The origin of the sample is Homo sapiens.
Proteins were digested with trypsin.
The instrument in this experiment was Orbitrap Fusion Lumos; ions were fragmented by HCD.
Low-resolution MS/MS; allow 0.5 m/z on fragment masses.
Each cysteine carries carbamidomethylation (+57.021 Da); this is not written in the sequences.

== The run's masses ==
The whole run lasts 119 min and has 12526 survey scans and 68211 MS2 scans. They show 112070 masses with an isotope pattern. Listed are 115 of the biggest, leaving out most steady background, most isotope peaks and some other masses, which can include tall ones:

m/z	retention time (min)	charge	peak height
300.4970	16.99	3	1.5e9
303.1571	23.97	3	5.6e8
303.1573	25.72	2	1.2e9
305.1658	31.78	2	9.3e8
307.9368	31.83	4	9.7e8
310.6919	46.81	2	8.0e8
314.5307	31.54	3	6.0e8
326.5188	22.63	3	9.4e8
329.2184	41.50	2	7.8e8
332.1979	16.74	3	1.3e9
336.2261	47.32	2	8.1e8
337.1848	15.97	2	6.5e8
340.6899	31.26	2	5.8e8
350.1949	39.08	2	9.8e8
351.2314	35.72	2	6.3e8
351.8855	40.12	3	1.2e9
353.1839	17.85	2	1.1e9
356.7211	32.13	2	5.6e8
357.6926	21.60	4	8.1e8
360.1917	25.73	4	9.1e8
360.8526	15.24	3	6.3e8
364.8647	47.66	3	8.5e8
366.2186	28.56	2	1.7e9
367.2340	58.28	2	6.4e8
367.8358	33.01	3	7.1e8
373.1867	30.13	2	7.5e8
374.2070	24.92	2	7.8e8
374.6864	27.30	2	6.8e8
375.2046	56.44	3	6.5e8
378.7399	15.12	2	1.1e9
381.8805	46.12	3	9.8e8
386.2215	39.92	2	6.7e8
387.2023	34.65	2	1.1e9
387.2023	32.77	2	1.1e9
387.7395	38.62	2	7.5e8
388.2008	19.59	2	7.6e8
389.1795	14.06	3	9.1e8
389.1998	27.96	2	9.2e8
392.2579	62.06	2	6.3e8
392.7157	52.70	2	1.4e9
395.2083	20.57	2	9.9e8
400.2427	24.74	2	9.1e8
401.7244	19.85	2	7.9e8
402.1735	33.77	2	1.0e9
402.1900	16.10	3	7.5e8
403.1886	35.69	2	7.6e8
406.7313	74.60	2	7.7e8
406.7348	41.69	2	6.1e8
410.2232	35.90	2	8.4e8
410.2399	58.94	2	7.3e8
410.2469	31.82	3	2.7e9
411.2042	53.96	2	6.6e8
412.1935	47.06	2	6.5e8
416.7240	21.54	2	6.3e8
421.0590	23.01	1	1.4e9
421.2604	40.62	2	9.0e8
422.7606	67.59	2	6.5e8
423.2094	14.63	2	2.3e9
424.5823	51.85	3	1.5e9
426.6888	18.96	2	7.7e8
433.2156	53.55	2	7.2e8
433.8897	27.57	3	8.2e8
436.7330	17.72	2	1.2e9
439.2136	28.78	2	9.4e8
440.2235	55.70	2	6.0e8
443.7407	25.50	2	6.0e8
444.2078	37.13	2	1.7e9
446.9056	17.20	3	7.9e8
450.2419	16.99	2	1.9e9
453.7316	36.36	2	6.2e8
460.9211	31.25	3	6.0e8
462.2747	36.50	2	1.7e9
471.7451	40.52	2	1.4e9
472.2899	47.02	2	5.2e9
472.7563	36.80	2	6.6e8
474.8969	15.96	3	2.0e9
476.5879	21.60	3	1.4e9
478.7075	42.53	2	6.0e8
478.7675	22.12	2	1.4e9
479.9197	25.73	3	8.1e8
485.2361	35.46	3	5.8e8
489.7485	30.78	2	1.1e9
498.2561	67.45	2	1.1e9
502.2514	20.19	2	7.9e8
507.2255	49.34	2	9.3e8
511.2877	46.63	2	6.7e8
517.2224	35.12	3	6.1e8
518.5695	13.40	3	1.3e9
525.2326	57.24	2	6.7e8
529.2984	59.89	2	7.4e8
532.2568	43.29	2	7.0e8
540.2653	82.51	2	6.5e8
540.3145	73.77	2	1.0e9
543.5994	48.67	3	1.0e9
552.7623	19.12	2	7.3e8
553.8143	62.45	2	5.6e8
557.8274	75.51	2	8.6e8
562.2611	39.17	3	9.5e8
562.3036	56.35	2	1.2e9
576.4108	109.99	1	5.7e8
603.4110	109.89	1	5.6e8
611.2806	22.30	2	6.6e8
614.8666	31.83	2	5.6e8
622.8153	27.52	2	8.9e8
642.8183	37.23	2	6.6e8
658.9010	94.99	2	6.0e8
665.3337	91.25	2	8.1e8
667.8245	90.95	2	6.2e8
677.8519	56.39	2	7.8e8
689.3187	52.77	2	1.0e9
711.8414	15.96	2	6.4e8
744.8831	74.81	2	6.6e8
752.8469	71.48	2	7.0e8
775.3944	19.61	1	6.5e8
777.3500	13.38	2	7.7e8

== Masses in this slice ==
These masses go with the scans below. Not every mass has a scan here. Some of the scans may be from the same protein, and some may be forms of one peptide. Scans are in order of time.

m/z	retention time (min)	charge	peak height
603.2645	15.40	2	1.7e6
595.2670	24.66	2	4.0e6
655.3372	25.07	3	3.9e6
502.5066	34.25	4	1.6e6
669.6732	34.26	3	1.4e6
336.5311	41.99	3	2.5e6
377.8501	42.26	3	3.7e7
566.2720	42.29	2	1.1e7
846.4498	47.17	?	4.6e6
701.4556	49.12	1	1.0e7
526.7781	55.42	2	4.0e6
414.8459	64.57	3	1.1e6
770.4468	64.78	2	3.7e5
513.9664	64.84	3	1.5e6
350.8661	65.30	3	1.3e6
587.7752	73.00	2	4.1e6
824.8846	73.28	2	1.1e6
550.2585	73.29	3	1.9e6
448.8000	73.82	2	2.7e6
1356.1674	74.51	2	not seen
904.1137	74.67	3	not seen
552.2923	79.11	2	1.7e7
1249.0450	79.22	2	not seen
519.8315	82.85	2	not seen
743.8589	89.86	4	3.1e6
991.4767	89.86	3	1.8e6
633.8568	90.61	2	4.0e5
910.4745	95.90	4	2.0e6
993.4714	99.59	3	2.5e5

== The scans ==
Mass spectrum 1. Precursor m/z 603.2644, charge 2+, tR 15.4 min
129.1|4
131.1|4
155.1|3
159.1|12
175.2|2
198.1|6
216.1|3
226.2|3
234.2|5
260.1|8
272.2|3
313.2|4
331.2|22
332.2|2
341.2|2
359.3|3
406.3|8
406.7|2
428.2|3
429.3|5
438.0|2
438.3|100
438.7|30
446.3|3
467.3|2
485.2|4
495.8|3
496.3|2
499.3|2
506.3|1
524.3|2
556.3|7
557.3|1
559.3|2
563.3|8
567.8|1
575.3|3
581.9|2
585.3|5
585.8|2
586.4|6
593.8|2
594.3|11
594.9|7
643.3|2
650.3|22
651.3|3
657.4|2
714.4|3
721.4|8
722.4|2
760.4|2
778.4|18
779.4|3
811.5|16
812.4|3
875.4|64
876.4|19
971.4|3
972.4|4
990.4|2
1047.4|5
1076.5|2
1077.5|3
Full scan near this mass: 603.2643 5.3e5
Best hit: ASGDPGASGM[+15.9949]SPR, probability 99%
Matched peaks: y9++ = 438.3, y9+ = 875.4, y6+ = 650.3, b4+ = 331.2, y9+ 13C = 876.4, y8+ = 778.4, b2+ = 159.1, p-H2O++ = 594.3, y5+ = 563.3, y7+ = 721.4, b7+ = 556.3, b3-H2O+ = 198.1, y11+ = 1047.4, b4-H2O+ = 313.2, a2+ = 131.1, y10-H2O+ = 972.4, b6+ = 485.2, y8+ 13C = 779.4, b5+ = 428.2, y6+ 13C = 651.3, y3+ = 359.3, y10++ = 495.8, b3+ = 216.1, y2+ = 272.2, y1+ = 175.2, y10+ = 990.4, b8+ = 643.3, b6-H2O+ = 467.3, y7+ 13C = 722.4, y8-H2O+ = 760.4, y4+ = 506.3, b7+ 13C = 557.3

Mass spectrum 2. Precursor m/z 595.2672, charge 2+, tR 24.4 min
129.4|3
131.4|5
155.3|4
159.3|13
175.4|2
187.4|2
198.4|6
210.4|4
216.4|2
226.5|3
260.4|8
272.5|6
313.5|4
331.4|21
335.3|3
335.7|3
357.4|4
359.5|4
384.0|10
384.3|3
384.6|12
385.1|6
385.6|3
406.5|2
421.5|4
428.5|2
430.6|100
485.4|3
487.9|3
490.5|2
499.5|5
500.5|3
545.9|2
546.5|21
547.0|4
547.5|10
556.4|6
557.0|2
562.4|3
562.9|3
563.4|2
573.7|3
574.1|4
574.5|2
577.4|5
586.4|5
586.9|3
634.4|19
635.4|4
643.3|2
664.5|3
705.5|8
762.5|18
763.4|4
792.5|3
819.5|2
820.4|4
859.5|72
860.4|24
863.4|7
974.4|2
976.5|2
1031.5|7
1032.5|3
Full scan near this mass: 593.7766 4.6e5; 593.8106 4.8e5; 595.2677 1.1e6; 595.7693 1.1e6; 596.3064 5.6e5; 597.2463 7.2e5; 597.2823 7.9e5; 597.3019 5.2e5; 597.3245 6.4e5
Relative to scan 1, the neutral mass is about 15.99 Da lighter. Shared peaks include scan 1's b2+, b4+, b6+, b7+, b8+ and y1+. Moved by the same mass: that scan's y4+ to 490.5, y6+ to 634.4, y7+ to 705.5, y8+ to 762.5, y9+ to 859.5.
Best hit: ASGDPGASGMSPR, probability 99%
Matched peaks: y9++ = 430.6, y9+ = 859.5, y9+ 13C = 860.4, b4+ = 331.4, y6+ = 634.4, y8+ = 762.5, b2+ = 159.3, y7+ = 705.5, y11+ = 1031.5, b7+ = 556.4, y8+ 13C = 763.4, y6+ 13C = 635.4, b6+ = 485.4, y11+ 13C = 1032.5, b8+ = 643.3, y4+ = 490.5, y10+ = 974.4, y1+ = 175.4

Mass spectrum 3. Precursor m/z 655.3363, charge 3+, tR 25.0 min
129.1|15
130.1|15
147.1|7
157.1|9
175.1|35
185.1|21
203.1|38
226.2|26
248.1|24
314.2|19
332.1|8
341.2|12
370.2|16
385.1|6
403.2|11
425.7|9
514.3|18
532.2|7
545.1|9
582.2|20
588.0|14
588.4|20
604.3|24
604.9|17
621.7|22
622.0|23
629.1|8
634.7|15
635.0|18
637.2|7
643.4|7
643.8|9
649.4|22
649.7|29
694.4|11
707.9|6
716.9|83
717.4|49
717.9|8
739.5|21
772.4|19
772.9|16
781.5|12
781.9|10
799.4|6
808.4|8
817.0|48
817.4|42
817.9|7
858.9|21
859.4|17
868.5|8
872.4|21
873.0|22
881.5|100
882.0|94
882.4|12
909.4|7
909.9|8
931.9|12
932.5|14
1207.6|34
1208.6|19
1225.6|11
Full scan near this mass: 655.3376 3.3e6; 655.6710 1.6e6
Best hit: TTEAEPKPLEEPKHETK, probability 99%
Matched peaks: y15++ = 881.5, y12++ = 716.9, y14++ = 817.0, b2+ = 203.1, a2+ = 175.1, y10+ = 1207.6, y10++ or b11-H2O++ = 604.3, y2+ = 248.1, y16+++ = 622.0, p-H2O+++ = 649.4, b15++ = 858.9, y6+ = 739.5, b2-H2O+ = 185.1, y13-H2O++ = 772.4, y10+ 13C = 1208.6, b3-H2O+ = 314.2, y4+ = 514.3, y6++ or b7-H2O++ = 370.2, y1-NH3+ = 130.1, y1-H2O+ = 129.1, y15+++ = 588.0, y16++ = 932.5, y13++ = 781.5, b11+ = 1225.6, b4+ = 403.2, y14+++ = 545.1, b6+ = 629.1, y7+ = 868.5, b3+ = 332.1, b16++ = 909.9, b5+ = 532.2, y1+ = 147.1, b4-H2O+ = 385.1, y12-H2O++ = 707.9

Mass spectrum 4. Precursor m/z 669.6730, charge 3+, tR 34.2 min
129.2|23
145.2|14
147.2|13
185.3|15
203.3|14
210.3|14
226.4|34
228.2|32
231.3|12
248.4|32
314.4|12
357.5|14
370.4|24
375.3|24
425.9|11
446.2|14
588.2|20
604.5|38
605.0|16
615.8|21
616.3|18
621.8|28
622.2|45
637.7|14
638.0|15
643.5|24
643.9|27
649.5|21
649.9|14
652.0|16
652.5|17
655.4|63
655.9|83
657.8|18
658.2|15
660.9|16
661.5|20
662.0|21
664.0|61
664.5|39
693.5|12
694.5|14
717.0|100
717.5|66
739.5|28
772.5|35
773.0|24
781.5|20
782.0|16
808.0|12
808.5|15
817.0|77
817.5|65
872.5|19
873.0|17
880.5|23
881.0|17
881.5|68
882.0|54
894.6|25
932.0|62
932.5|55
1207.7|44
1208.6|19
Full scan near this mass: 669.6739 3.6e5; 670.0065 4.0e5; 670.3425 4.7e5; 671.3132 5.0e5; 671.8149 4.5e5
Compared with scan 3, this peptide measures about 43.01 Da heavier. The peaks in common include scan 3's y6+, y10+, y12++, y13++, y14++, y15++, y15+++ and y16++. Moved by the same mass: scan 3's b3+ to 375.3, b4+ to 446.2.
Best hit: [+43.0058]-TTEAEPKPLEEPKHETK, probability 85%; anything else, probability 15%
Matched peaks: y12++ = 717.0, y14++ = 817.0, y15++ = 881.5, y16++ = 932.0, p-H2O+++ = 664.0, y10+ = 1207.7, y10++ = 604.5, b2-H2O+ = 228.2, y2+ = 248.4, y6+ = 739.5, b3+ = 375.3, y6++ = 370.4, y1-H2O+ = 129.2, b15++ or b8-NH3+ = 880.5, y13++ = 781.5, y15+++ = 588.2, y10+ 13C = 1208.6, b1+ = 145.2, b4+ = 446.2, y1+ = 147.2, y2-NH3+ = 231.3

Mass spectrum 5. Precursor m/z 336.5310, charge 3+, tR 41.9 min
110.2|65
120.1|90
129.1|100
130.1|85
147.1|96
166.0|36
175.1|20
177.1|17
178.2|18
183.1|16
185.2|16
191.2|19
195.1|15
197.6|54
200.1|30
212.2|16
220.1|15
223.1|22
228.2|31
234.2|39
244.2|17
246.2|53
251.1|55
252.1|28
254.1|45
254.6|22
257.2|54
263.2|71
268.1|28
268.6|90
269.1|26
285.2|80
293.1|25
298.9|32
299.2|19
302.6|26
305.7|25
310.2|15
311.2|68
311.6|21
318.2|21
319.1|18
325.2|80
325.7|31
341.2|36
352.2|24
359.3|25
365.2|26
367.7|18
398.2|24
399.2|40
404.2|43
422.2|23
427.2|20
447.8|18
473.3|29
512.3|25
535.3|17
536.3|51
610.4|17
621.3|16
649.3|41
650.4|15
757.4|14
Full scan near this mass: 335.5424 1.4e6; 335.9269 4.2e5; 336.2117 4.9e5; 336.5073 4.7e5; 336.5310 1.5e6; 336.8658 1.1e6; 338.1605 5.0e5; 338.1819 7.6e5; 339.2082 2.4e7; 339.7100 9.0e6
Best hit: LHFHNLVK, probability 99%
Matched peaks: y1-H2O+ = 129.1, y1+ = 147.1, b4++ = 268.6, imm. F = 120.1, b5++ = 325.2, imm. H = 110.2, b2+ = 251.1, y2+ = 246.2, b5+ = 649.3, y3-H2O+ = 341.2, y2-H2O+ = 228.2, y4+ = 473.3, y5++ = 305.7, y3+ = 359.3, b3+ = 398.2, a2+ = 223.1, y7++ = 447.8, b4+ = 535.3, y5+ = 610.4, b5+ 13C = 650.4, y6+ = 757.4

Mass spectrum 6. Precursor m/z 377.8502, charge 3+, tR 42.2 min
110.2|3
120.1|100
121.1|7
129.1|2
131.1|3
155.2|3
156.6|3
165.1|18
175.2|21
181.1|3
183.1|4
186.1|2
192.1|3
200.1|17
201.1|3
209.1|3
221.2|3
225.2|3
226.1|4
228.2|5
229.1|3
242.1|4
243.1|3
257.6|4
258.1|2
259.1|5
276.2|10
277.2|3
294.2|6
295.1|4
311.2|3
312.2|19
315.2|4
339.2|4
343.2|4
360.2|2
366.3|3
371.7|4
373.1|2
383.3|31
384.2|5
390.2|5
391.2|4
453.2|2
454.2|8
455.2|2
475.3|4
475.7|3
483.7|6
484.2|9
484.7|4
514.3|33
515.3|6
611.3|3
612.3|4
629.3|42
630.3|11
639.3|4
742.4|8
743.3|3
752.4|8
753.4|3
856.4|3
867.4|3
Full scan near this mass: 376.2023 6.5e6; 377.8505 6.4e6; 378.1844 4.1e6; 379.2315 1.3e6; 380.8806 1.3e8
Best hit: FQNLDMAHR, probability 99%
Matched peaks: imm. F = 120.1, y5+ = 629.3, y4+ = 514.3, y3+ = 383.3, y1+ = 175.2, y2+ = 312.2, y5+ 13C = 630.3, b2+ = 276.2, y6+ = 742.4, y2-H2O+ = 294.2, y4+ 13C = 515.3, b3+ = 390.2, b2-NH3+ = 259.1, y3+ 13C = 384.2, y4++ = 257.6, y6++ = 371.7, y5++ = 315.2, y6+ 13C = 743.3, imm. H = 110.2, y7+ = 856.4, b3-NH3+ = 373.1

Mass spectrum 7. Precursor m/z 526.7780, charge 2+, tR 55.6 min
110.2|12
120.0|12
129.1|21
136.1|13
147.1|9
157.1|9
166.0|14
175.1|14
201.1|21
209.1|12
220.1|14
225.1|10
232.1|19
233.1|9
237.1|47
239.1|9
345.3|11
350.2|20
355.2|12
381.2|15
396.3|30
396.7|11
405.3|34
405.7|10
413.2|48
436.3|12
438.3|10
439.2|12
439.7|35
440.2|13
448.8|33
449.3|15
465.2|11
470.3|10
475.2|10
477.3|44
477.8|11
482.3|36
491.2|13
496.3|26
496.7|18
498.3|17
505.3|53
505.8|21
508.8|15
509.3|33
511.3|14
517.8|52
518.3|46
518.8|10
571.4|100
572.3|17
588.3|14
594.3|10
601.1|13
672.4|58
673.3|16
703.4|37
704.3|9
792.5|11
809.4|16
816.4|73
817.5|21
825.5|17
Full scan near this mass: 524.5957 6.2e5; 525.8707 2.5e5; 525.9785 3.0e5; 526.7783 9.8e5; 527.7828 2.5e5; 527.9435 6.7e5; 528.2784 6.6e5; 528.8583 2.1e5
Best hit: [+43.0058]-LSHTPELGR, probability 75%; VHIDIGADGR, probability 5%; anything else, probability 20%
More than one sequence is compatible with the scan.
Matched peaks (top candidate): y5+ = 571.4, y6+ = 672.4, p-H2O++ = 517.8, b4+ = 482.3, b8++ or y8-H2O++ = 439.7, y7++ = 405.3, y8++ = 448.8, a1+ = 129.1, y2+ = 232.1, y5+ 13C = 572.3, y7+ = 809.4, y6+ 13C = 673.3, b3+ = 381.2, y1+ = 175.1, imm. H = 110.2, y7-NH3+ = 792.5, y3+ = 345.3, b1+ = 157.1

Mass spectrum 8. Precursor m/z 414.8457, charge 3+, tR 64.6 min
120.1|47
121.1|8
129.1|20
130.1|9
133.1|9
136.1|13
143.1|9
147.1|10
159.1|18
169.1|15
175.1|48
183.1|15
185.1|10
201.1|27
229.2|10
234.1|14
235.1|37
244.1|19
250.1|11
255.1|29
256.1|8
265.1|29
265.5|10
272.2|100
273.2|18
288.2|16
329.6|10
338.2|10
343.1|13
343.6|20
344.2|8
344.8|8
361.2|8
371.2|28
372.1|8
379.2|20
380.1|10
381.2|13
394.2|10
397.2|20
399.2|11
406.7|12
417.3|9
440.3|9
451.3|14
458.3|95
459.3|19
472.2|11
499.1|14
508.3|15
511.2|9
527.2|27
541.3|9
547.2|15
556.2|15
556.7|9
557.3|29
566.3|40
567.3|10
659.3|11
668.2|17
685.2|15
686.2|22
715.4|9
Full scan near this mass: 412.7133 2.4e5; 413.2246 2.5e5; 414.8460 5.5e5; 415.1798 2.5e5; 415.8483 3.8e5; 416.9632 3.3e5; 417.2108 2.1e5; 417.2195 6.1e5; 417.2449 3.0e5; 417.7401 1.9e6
Best hit: [-17.0265]-QGDSADETTAHK, probability 90%
Matched peaks: y11++ = 566.3, y5+ or b6+ = 557.3, b4+ = 371.2, b7+ or y6+ = 686.2, b7++ or y6++ = 343.6, b2+ = 169.1, y1+ = 147.1, b8++ = 394.2, b4+ 13C = 372.1

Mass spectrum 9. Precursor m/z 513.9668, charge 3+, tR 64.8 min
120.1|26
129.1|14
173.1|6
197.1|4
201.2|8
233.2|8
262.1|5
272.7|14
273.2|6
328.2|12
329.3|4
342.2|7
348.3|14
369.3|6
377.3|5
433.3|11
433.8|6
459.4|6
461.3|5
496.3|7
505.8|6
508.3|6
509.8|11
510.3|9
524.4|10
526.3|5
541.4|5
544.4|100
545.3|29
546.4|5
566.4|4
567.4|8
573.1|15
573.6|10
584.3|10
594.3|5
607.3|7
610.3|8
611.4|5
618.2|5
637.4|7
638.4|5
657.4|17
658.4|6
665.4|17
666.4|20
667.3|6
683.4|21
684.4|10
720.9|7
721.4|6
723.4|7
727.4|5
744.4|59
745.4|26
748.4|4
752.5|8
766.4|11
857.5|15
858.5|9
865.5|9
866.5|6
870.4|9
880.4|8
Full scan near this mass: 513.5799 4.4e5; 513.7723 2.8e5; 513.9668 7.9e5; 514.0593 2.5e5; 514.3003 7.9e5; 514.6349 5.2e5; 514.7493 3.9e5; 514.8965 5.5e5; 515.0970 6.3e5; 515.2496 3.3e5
Best hit: QKQAAGVISLPVGGSK, probability 90%
Matched peaks: y6+ = 544.4, y8+ = 744.4, y6+ 13C = 545.3, y8+ 13C = 745.4, b7+ = 683.4, b7-NH3+ = 666.4, b7-H2O+ = 665.4, y7+ = 657.4, y9+ = 857.5, y1-H2O+ or b2++ = 129.1, y6++ = 272.7, y4+ = 348.3, b9-H2O++ = 433.3, b7+ 13C = 684.4, b6+ = 584.3, y9+ 13C = 858.5, b9-H2O+ = 865.5, b5-NH3+ = 510.3, b6-NH3+ = 567.4, b7++ = 342.2, b7-NH3+ 13C = 667.3, y7+ 13C = 658.4, y6-H2O+ = 526.3, y8-NH3+ = 727.4, b6-H2O+ = 566.4

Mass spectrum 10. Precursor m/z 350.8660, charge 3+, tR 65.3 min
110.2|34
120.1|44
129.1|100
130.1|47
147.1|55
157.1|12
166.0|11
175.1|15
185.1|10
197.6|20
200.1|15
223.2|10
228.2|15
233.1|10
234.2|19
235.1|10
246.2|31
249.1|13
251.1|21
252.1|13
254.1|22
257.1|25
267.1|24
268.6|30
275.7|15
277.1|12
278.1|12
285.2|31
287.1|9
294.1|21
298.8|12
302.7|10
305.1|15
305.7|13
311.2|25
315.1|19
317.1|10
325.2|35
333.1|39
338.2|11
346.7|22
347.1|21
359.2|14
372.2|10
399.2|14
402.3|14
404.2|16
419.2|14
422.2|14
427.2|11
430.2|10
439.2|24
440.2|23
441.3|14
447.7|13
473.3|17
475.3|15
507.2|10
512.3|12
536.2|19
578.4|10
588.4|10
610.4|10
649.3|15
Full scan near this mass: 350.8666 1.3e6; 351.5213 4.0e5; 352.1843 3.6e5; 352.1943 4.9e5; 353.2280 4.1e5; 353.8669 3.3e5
Compared with scan 5, this peptide measures about 43.00 Da heavier. The peaks in common include scan 5's y1+, y2+, y3+, y4+, y5+, y5++ and y7++. Shifted by that mass, divided by the ion's charge: that scan's b2+ to 294.1, b4+ to 578.4, b5++ to 346.7.
Best hit: [+43.0058]-LHFHNLVK, probability 90%
Matched peaks: a1+ or y1-H2O+ = 129.1, y1+ = 147.1, imm. F = 120.1, imm. H = 110.2, y2+ = 246.2, b5++ = 346.7, b2+ = 294.1, y4+ = 473.3, y3+ = 359.2, y7++ = 447.7, y5++ = 305.7, b1+ = 157.1, b4+ = 578.4, y5+ = 610.4

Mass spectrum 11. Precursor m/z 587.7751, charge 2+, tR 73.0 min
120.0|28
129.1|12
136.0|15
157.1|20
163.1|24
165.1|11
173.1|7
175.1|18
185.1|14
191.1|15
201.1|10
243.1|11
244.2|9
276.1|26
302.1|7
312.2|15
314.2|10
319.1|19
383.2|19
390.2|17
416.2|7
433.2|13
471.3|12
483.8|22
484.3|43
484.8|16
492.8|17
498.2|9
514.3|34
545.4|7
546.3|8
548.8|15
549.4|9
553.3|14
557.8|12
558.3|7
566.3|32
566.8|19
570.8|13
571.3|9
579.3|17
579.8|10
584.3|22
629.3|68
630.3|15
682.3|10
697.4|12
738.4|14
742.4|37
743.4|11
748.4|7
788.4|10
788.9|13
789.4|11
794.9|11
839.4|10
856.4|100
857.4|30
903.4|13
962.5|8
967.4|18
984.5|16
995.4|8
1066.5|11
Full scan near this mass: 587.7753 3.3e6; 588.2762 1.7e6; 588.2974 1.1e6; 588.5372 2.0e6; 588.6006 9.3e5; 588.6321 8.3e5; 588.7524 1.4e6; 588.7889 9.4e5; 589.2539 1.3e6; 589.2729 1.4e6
Compared with scan 6, the neutral mass is about 43.01 Da heavier. Shared peaks include that scan's y1+, y2+, y3+, y4+, y5+, y6+ and y7+. Shifted by that mass: scan 6's b2+ to 319.1, b3+ to 433.2.
Best hit: [+43.0058]-FQNLDMAHR, probability 85%; anything else, probability 15%
Matched peaks: y7+ = 856.4, y5+ = 629.3, y6+ = 742.4, y4+ = 514.3, y7+ 13C = 857.4, imm. F = 120.0, a1+ = 163.1, y1-H2O+ = 157.1, b2+ = 319.1, y3+ = 383.2, y1+ = 175.1, y8-NH3+ = 967.4, y8++ = 492.8, y8+ = 984.5, y5+ 13C = 630.3, y2+ = 312.2, b1+ = 191.1, b3+ = 433.2, y6+ 13C = 743.4, y7-NH3+ = 839.4, b4+ = 546.3, b3-NH3+ = 416.2, b2-NH3+ = 302.1

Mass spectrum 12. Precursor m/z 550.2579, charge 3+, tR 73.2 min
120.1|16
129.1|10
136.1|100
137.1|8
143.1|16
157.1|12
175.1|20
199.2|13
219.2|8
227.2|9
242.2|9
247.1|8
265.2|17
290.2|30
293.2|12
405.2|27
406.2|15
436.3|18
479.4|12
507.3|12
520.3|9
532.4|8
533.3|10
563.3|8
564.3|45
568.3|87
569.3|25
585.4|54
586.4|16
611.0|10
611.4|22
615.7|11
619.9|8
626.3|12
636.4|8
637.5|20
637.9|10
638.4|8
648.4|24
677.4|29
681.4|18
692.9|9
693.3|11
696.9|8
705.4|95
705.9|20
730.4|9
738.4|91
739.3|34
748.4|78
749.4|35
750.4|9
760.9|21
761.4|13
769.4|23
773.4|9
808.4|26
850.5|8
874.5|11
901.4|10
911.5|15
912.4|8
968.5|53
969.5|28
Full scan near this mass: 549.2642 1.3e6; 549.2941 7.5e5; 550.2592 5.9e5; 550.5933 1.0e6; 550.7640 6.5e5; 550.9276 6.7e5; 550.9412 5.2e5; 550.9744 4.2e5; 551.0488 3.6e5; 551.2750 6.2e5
Best hit: ERALDYYGLYDDR, probability 99%
Matched peaks: imm. Y = 136.1, y6+ = 738.4, y4+ = 568.3, b6+ = 748.4, b5+ = 585.4, b8+ = 968.5, b6+ 13C = 749.4, y6+ 13C = 739.3, y2+ = 290.2, b8+ 13C = 969.5, y3+ = 405.2, y4+ 13C = 569.3, y1+ = 175.1, y5+ = 681.4, b5+ 13C = 586.4, b7+ = 911.5, b5++ = 293.2, y7+ = 901.4, b6-H2O+ = 730.4, b7+ 13C = 912.4, b9-H2O++ = 532.4

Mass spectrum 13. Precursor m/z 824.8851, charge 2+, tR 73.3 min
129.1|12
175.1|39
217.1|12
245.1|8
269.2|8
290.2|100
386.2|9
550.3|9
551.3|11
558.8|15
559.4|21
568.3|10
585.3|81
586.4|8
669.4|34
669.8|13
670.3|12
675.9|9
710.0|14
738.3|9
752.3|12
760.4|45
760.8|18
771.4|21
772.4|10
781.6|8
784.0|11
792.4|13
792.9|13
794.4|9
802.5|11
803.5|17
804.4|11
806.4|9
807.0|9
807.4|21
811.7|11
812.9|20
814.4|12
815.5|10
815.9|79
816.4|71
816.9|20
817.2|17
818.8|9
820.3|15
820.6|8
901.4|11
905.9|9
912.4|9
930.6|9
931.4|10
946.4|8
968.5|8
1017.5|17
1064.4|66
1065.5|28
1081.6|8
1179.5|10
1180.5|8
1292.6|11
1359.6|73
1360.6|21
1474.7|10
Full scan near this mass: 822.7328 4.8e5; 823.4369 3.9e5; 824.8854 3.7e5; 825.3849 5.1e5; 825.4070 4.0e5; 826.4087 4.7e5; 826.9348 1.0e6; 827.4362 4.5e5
Same neutral mass as scan 12, in a different charge state and at about the same time. Shared peaks include that scan's b5+, b8+, y1+, y2+, y6+ and y7+.
Best hit: ERALDYYGLYDDR, probability 99%
Matched peaks: y2+ = 290.2, b5+ = 585.3, p-H2O++ = 815.9, b11+ = 1359.6, y8+ = 1064.4, y12++ = 760.4, y1+ = 175.1, y8+ 13C = 1065.5, b11+ 13C = 1360.6, y7+ = 901.4, y4-NH3+ = 551.3, y10+ = 1292.6, b12+ = 1474.7, y9+ = 1179.5, b5-NH3+ or y4+ = 568.3, y4-H2O+ = 550.3, y6+ = 738.3, y9+ 13C = 1180.5, b9+ = 1081.6, b5+ 13C = 586.4, b8+ = 968.5, b2-NH3+ = 269.2

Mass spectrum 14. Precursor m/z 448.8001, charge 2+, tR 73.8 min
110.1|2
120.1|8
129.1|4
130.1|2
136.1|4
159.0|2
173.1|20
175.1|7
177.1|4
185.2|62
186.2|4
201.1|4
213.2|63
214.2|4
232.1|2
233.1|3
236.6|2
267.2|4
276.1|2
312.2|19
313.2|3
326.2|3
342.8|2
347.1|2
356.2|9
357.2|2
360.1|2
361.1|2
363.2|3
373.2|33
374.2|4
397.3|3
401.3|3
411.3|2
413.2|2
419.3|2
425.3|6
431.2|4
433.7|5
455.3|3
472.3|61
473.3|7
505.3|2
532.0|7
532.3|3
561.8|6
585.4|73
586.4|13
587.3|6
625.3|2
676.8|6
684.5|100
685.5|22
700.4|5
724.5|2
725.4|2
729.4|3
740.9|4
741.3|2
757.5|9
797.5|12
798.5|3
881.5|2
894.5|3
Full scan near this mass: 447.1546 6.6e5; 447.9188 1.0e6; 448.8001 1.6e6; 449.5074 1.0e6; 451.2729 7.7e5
Best hit: VLVLVPTR, probability 99%
Matched peaks: y6+ = 684.5, y5+ = 585.4, b2+ = 213.2, a2+ = 185.2, y4+ = 472.3, y3+ = 373.2, y6+ 13C = 685.5, b3+ = 312.2, y5+ 13C = 586.4, y7+ = 797.5, y3-NH3+ = 356.2, y1+ = 175.1, y4+ 13C = 473.3, b4+ = 425.3, y3+ 13C = 374.2, y7+ 13C = 798.5, y4-NH3+ = 455.3, a4+ = 397.3, y3-NH3+ 13C = 357.2, y6++ = 342.8

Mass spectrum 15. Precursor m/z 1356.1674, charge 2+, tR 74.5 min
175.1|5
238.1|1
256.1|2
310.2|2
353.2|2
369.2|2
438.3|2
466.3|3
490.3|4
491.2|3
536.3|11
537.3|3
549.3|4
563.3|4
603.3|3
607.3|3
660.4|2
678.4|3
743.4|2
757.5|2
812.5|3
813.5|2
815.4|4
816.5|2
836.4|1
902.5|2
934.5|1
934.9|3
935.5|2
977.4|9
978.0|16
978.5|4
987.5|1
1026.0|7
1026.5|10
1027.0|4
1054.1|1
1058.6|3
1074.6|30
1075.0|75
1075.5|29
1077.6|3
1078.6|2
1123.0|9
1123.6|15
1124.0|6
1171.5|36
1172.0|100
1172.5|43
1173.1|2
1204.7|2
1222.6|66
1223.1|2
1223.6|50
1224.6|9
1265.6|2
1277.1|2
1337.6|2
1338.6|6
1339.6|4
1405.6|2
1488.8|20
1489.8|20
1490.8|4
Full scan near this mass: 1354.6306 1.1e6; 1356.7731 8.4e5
Best hit: ASPLPPPPPPPGAEPACPGSSAAAPEYK isolated at M+1, probability 90%
Matched peaks: y24++ = 1172.0, y22++ = 1074.6, y4+ = 536.3, y20++ = 977.4, y23++ = 1123.0, y21++ = 1026.0, b6+ = 563.3, b5+ = 466.3, y4+ 13C = 537.3, y5+ = 607.3, y6+ = 678.4, y2+ = 310.2

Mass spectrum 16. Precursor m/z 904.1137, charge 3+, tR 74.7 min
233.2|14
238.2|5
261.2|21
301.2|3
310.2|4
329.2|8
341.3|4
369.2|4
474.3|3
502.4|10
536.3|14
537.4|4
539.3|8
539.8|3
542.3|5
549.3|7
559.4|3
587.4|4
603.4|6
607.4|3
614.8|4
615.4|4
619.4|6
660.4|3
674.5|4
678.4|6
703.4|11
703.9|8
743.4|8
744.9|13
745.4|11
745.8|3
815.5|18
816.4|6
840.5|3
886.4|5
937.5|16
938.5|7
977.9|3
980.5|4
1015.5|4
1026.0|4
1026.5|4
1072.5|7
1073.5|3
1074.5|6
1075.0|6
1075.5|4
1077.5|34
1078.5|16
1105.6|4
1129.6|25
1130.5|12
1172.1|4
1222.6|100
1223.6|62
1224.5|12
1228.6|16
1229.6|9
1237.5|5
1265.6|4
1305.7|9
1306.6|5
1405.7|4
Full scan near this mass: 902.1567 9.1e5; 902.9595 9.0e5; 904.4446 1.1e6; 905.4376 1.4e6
Best hit: ASPLPPPPPPPGAEPACPGSSAAAPEYK, probability 99%
Matched peaks: y11+ = 1077.5, y11+ 13C = 1078.5, y25++ = 1228.6, y4+ = 536.3, y14++ = 703.4, b14+ = 1305.7, y11++ = 539.3, y12++ = 619.4, y22++ = 1074.5, y6+ = 678.4, b14+ 13C = 1306.6, b3-H2O+ = 238.2, y12+ = 1237.5, b4+ = 369.2, y14+ = 1405.7, a4+ = 341.3, y10+ = 980.5, b12+ = 1105.6, y21++ = 1026.0, y2+ = 310.2, y4+ 13C = 537.4, y5+ = 607.4

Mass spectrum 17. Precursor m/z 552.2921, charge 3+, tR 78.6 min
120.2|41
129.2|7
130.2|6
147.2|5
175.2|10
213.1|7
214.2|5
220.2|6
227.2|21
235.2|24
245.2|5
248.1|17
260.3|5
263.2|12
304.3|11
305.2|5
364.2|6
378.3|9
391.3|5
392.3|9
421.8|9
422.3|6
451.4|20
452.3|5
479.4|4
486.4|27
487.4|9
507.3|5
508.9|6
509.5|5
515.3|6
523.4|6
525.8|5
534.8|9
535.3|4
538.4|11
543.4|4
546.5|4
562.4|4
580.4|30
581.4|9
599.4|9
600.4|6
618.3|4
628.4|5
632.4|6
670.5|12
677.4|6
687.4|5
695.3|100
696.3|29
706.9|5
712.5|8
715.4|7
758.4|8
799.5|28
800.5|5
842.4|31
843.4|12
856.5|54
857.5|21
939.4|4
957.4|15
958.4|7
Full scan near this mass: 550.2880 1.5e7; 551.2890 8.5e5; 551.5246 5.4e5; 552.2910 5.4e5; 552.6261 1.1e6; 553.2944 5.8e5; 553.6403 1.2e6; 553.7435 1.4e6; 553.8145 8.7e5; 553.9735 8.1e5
Best hit: not identified

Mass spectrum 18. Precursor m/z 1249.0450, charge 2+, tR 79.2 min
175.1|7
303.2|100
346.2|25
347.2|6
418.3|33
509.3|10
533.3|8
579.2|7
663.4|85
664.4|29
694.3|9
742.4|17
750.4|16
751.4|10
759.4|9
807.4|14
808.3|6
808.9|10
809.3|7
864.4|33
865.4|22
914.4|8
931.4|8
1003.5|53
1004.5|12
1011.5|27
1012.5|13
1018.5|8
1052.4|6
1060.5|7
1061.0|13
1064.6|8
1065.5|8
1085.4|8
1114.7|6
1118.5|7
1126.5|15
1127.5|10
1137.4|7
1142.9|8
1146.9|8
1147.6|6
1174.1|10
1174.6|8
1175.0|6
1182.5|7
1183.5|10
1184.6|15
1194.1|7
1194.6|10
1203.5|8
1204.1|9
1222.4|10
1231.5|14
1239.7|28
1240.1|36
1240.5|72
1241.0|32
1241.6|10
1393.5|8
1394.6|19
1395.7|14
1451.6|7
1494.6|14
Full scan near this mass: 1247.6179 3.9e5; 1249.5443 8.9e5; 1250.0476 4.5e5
Best hit: GRPYGYPAVCEEDLMPEDDQR, probability 99%
Matched peaks: y2+ = 303.2, p-H2O++ = 1240.5, y8+ = 1003.5, y3+ = 418.3, y6-NH3+ = 742.4, b13+ = 1494.6, y8+ 13C = 1004.5, y6+ = 759.4, b6+ = 694.3, y19++ = 1142.9, y4+ = 533.3, y1+ = 175.1, y13-H2O++ = 809.3, y9+ = 1118.5

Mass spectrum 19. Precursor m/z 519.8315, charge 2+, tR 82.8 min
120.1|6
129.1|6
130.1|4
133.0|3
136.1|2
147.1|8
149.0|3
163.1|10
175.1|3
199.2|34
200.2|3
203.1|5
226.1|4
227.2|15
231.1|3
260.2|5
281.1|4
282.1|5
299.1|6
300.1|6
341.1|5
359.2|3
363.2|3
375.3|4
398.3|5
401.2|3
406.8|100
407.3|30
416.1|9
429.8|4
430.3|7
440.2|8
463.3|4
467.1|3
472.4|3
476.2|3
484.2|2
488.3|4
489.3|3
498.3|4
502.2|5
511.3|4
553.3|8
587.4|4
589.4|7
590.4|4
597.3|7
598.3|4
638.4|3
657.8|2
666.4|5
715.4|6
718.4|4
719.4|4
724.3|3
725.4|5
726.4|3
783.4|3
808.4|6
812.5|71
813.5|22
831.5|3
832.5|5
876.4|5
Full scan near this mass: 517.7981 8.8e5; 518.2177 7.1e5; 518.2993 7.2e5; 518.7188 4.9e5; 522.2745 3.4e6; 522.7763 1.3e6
Best hit: ILPQDVILK, probability 99%
Matched peaks: y7++ = 406.8, y7+ = 812.5, a2+ = 199.2, y7+ 13C = 813.5, b2+ = 227.2, y1+ = 147.1, y6+ = 715.4, y1-H2O+ = 129.1, b6+ = 666.4, y2+ = 260.2, y5+ = 587.4, y4+ = 472.4, a6+ = 638.4

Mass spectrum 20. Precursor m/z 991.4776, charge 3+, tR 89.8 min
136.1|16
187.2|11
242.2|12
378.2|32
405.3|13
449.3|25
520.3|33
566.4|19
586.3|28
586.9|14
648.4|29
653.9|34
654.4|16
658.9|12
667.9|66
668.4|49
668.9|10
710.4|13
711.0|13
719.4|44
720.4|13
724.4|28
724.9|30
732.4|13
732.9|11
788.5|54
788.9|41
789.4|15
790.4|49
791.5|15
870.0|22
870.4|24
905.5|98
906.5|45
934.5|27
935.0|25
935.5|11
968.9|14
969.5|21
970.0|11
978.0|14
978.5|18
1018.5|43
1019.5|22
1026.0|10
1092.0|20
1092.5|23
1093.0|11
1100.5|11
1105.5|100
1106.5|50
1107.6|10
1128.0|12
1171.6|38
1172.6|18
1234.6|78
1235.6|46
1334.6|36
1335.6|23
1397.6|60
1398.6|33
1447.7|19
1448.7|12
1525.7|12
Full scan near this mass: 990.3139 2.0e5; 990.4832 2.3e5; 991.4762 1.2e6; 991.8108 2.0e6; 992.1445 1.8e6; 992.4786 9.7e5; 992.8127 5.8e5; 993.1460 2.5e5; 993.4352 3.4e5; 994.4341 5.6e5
Best hit: TIDHVKGDSFAYIQYESLDAAQAACAK, probability 99%
Matched peaks: y11+ = 1105.5, y9+ = 905.5, y12+ = 1234.6, b12++ = 667.9, y13+ = 1397.6, b14++ = 788.5, y11+ 13C = 1106.5, y8+ = 790.4, y12+ 13C = 1235.6, y9+ 13C = 906.5, y7+ = 719.4, y10+ = 1018.5, b11+ = 1171.6, b12+ = 1334.6, y5+ = 520.3, y13+ 13C = 1398.6, y3+ = 378.2, y6+ = 648.4, b13++ = 724.4, b11++ = 586.3, b16++ = 934.5, y4+ = 449.3, b19++ = 1092.5, b12+ 13C = 1335.6, b15++ = 870.0, y10+ 13C = 1019.5, b13+ = 1447.7, b5+ = 566.4, b11+ 13C = 1172.6, imm. Y = 136.1, y8+ 13C = 791.5, b17-H2O++ = 968.9, b17++ = 978.0, y7+ 13C = 720.4, y14+ = 1525.7, b13+ 13C = 1448.7, b20++ = 1128.0, b10+ = 1100.5, a2+ = 187.2

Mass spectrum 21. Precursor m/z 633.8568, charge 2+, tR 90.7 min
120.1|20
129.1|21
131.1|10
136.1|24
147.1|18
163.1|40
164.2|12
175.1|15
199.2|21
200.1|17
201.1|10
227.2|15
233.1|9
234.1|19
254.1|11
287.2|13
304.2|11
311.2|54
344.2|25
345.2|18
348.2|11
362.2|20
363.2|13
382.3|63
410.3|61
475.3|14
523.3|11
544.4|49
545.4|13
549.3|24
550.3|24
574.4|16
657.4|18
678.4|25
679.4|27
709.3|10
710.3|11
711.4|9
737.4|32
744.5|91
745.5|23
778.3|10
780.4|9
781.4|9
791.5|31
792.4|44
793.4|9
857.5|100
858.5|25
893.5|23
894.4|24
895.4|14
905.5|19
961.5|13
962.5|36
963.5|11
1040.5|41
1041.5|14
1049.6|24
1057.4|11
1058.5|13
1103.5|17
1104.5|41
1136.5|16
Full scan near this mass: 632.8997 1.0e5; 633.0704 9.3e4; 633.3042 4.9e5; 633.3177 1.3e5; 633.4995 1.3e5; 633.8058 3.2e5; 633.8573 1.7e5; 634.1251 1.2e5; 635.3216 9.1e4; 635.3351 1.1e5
Against scan 9, this peptide measures about 273.18 Da lighter. Recurring here: scan 9's y4+, y6+, y7+, y8+ and y9+. Shifted by that mass: that scan's b6+ to 311.2 (b4+ here), b7+ to 410.3 (b5+ here).
Best hit: [-17.0265]-QAAGVISLPVGGSK, probability 99%
Matched peaks: y9+ = 857.5, y8+ = 744.5, a5+ = 382.3, b5+ = 410.3, b4+ = 311.2, y6+ = 544.4, y9+ 13C = 858.5, y8+ 13C = 745.5, y1-H2O+ = 129.1, y2+ = 234.1, y1+ = 147.1, y7+ = 657.4, b13-NH3+ = 1103.5, y6+ 13C = 545.4, b3+ = 254.1, y4+ = 348.2, b6+ = 523.3

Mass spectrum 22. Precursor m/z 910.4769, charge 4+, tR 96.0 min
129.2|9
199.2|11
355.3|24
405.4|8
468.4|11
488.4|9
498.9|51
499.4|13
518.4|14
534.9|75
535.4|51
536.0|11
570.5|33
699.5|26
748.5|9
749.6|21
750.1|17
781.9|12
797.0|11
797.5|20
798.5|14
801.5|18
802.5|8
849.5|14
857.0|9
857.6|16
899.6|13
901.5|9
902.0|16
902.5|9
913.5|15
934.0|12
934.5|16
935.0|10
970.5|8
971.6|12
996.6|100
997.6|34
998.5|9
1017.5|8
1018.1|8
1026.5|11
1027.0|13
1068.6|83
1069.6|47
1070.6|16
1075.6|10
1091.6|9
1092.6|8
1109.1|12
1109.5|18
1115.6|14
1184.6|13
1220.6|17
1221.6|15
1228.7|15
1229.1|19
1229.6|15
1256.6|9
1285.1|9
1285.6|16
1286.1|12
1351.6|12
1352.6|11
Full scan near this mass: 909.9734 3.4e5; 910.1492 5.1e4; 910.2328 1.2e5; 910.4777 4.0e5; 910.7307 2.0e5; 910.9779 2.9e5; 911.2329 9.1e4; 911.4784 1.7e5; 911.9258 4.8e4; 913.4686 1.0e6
Best hit: IKQGSPNGYAVLLATQATPSGLGTEGMPTVEPGLQR, probability 90%
Matched peaks: y9+ = 996.6, y9++ = 498.9, y9+ 13C = 997.6, y5+ = 570.5, y6+ = 699.5, b12+ = 1228.7, y18++ = 913.5, b11+ = 1115.6, y8+ = 899.6, y11+ = 1184.6, b17++ = 857.0

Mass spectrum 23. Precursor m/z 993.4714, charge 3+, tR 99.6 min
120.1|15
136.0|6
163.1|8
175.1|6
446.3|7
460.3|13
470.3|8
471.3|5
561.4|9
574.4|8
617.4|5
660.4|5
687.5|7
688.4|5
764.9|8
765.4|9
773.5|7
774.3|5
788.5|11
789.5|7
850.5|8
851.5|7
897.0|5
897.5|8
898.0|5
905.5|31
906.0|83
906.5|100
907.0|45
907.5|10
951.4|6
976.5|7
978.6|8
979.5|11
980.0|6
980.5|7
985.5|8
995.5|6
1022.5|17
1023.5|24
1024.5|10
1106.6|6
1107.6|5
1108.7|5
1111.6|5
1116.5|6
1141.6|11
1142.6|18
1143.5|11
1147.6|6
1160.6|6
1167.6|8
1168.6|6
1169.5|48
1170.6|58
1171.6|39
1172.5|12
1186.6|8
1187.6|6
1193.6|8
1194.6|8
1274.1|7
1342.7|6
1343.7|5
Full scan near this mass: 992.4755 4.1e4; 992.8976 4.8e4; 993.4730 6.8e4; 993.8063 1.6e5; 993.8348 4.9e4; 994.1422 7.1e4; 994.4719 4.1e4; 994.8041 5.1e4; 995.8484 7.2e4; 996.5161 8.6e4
Best hit: GRDGTGMLYAFPPCDFSQQYLQSALR, probability 90%
Matched peaks: b11+ = 1169.5, y15++ = 905.5, b10+ = 1022.5, imm. F = 120.1, a11+ = 1141.6, b8+ = 788.5, y8+ = 978.6, y7+ = 850.5, y10+ = 1193.6, y5+ = 574.4, b5-NH3+ = 470.3, y4+ = 446.3, y6+ = 687.5, b9+ = 951.4, imm. Y = 136.0, y1+ = 175.1, y9+ = 1106.6

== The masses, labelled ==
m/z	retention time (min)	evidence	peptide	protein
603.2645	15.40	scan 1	ASGDPGASGM[+15.9949]SPR	RBM15B
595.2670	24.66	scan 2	ASGDPGASGMSPR	RBM15B
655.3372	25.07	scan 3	TTEAEPKPLEEPKHETK	RBM15B
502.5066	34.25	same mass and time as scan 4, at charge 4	[+43.0058]-TTEAEPKPLEEPKHETK	RBM15B
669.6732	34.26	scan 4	[+43.0058]-TTEAEPKPLEEPKHETK	RBM15B
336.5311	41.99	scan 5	LHFHNLVK	NOP56
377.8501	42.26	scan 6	FQNLDMAHR	RBM15B
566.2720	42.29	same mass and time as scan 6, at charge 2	FQNLDMAHR	RBM15B
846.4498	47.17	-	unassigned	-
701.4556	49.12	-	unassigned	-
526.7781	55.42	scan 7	[+43.0058]-LSHTPELGR (uncertain)	RBM15B, if the peptide is right
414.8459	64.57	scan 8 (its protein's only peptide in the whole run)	[-17.0265]-QGDSADETTAHK	CMTM3 (rests on one peptide)
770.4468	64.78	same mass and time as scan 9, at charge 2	QKQAAGVISLPVGGSK	RBM15B
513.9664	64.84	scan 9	QKQAAGVISLPVGGSK	RBM15B
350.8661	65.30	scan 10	[+43.0058]-LHFHNLVK	NOP56
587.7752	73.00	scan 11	[+43.0058]-FQNLDMAHR	RBM15B
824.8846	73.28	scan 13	ERALDYYGLYDDR	RBM15B
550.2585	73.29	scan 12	ERALDYYGLYDDR	RBM15B
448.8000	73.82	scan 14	VLVLVPTR	DDX27
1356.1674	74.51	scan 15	ASPLPPPPPPPGAEPACPGSSAAAPEYK isolated at M+1	RBM15B
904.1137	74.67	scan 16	ASPLPPPPPPPGAEPACPGSSAAAPEYK	RBM15B
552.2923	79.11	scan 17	unassigned	-
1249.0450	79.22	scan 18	GRPYGYPAVCEEDLMPEDDQR	RBM15B
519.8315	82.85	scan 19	ILPQDVILK	DDX27
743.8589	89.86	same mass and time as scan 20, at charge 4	TIDHVKGDSFAYIQYESLDAAQAACAK	RBM15B
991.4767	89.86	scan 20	TIDHVKGDSFAYIQYESLDAAQAACAK	RBM15B
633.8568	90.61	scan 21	[-17.0265]-QAAGVISLPVGGSK	RBM15B
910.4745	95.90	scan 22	IKQGSPNGYAVLLATQATPSGLGTEGMPTVEPGLQR	RBM15B
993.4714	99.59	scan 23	GRDGTGMLYAFPPCDFSQQYLQSALR	RBM15B

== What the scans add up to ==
- Scans 1, 2, 3, 4, 6, 9, 11, 12, 13, 15, 16, 18, 20, 21, 22 and 23: 11 peptides of Putative RNA-binding protein 15B (RBM15B, Q8NDT2). These scans cover residues 99-139, 301-334, 384-392, 446-472, 690-706, 783-818 and 830-871 of its 890 residues. Scan 7 may belong here too.
- Scans 14 and 19: 2 peptides of Probable ATP-dependent RNA helicase DDX27 (DDX27, Q96GQ7). These scans cover residues 261-268 and 559-567 of its 765 residues.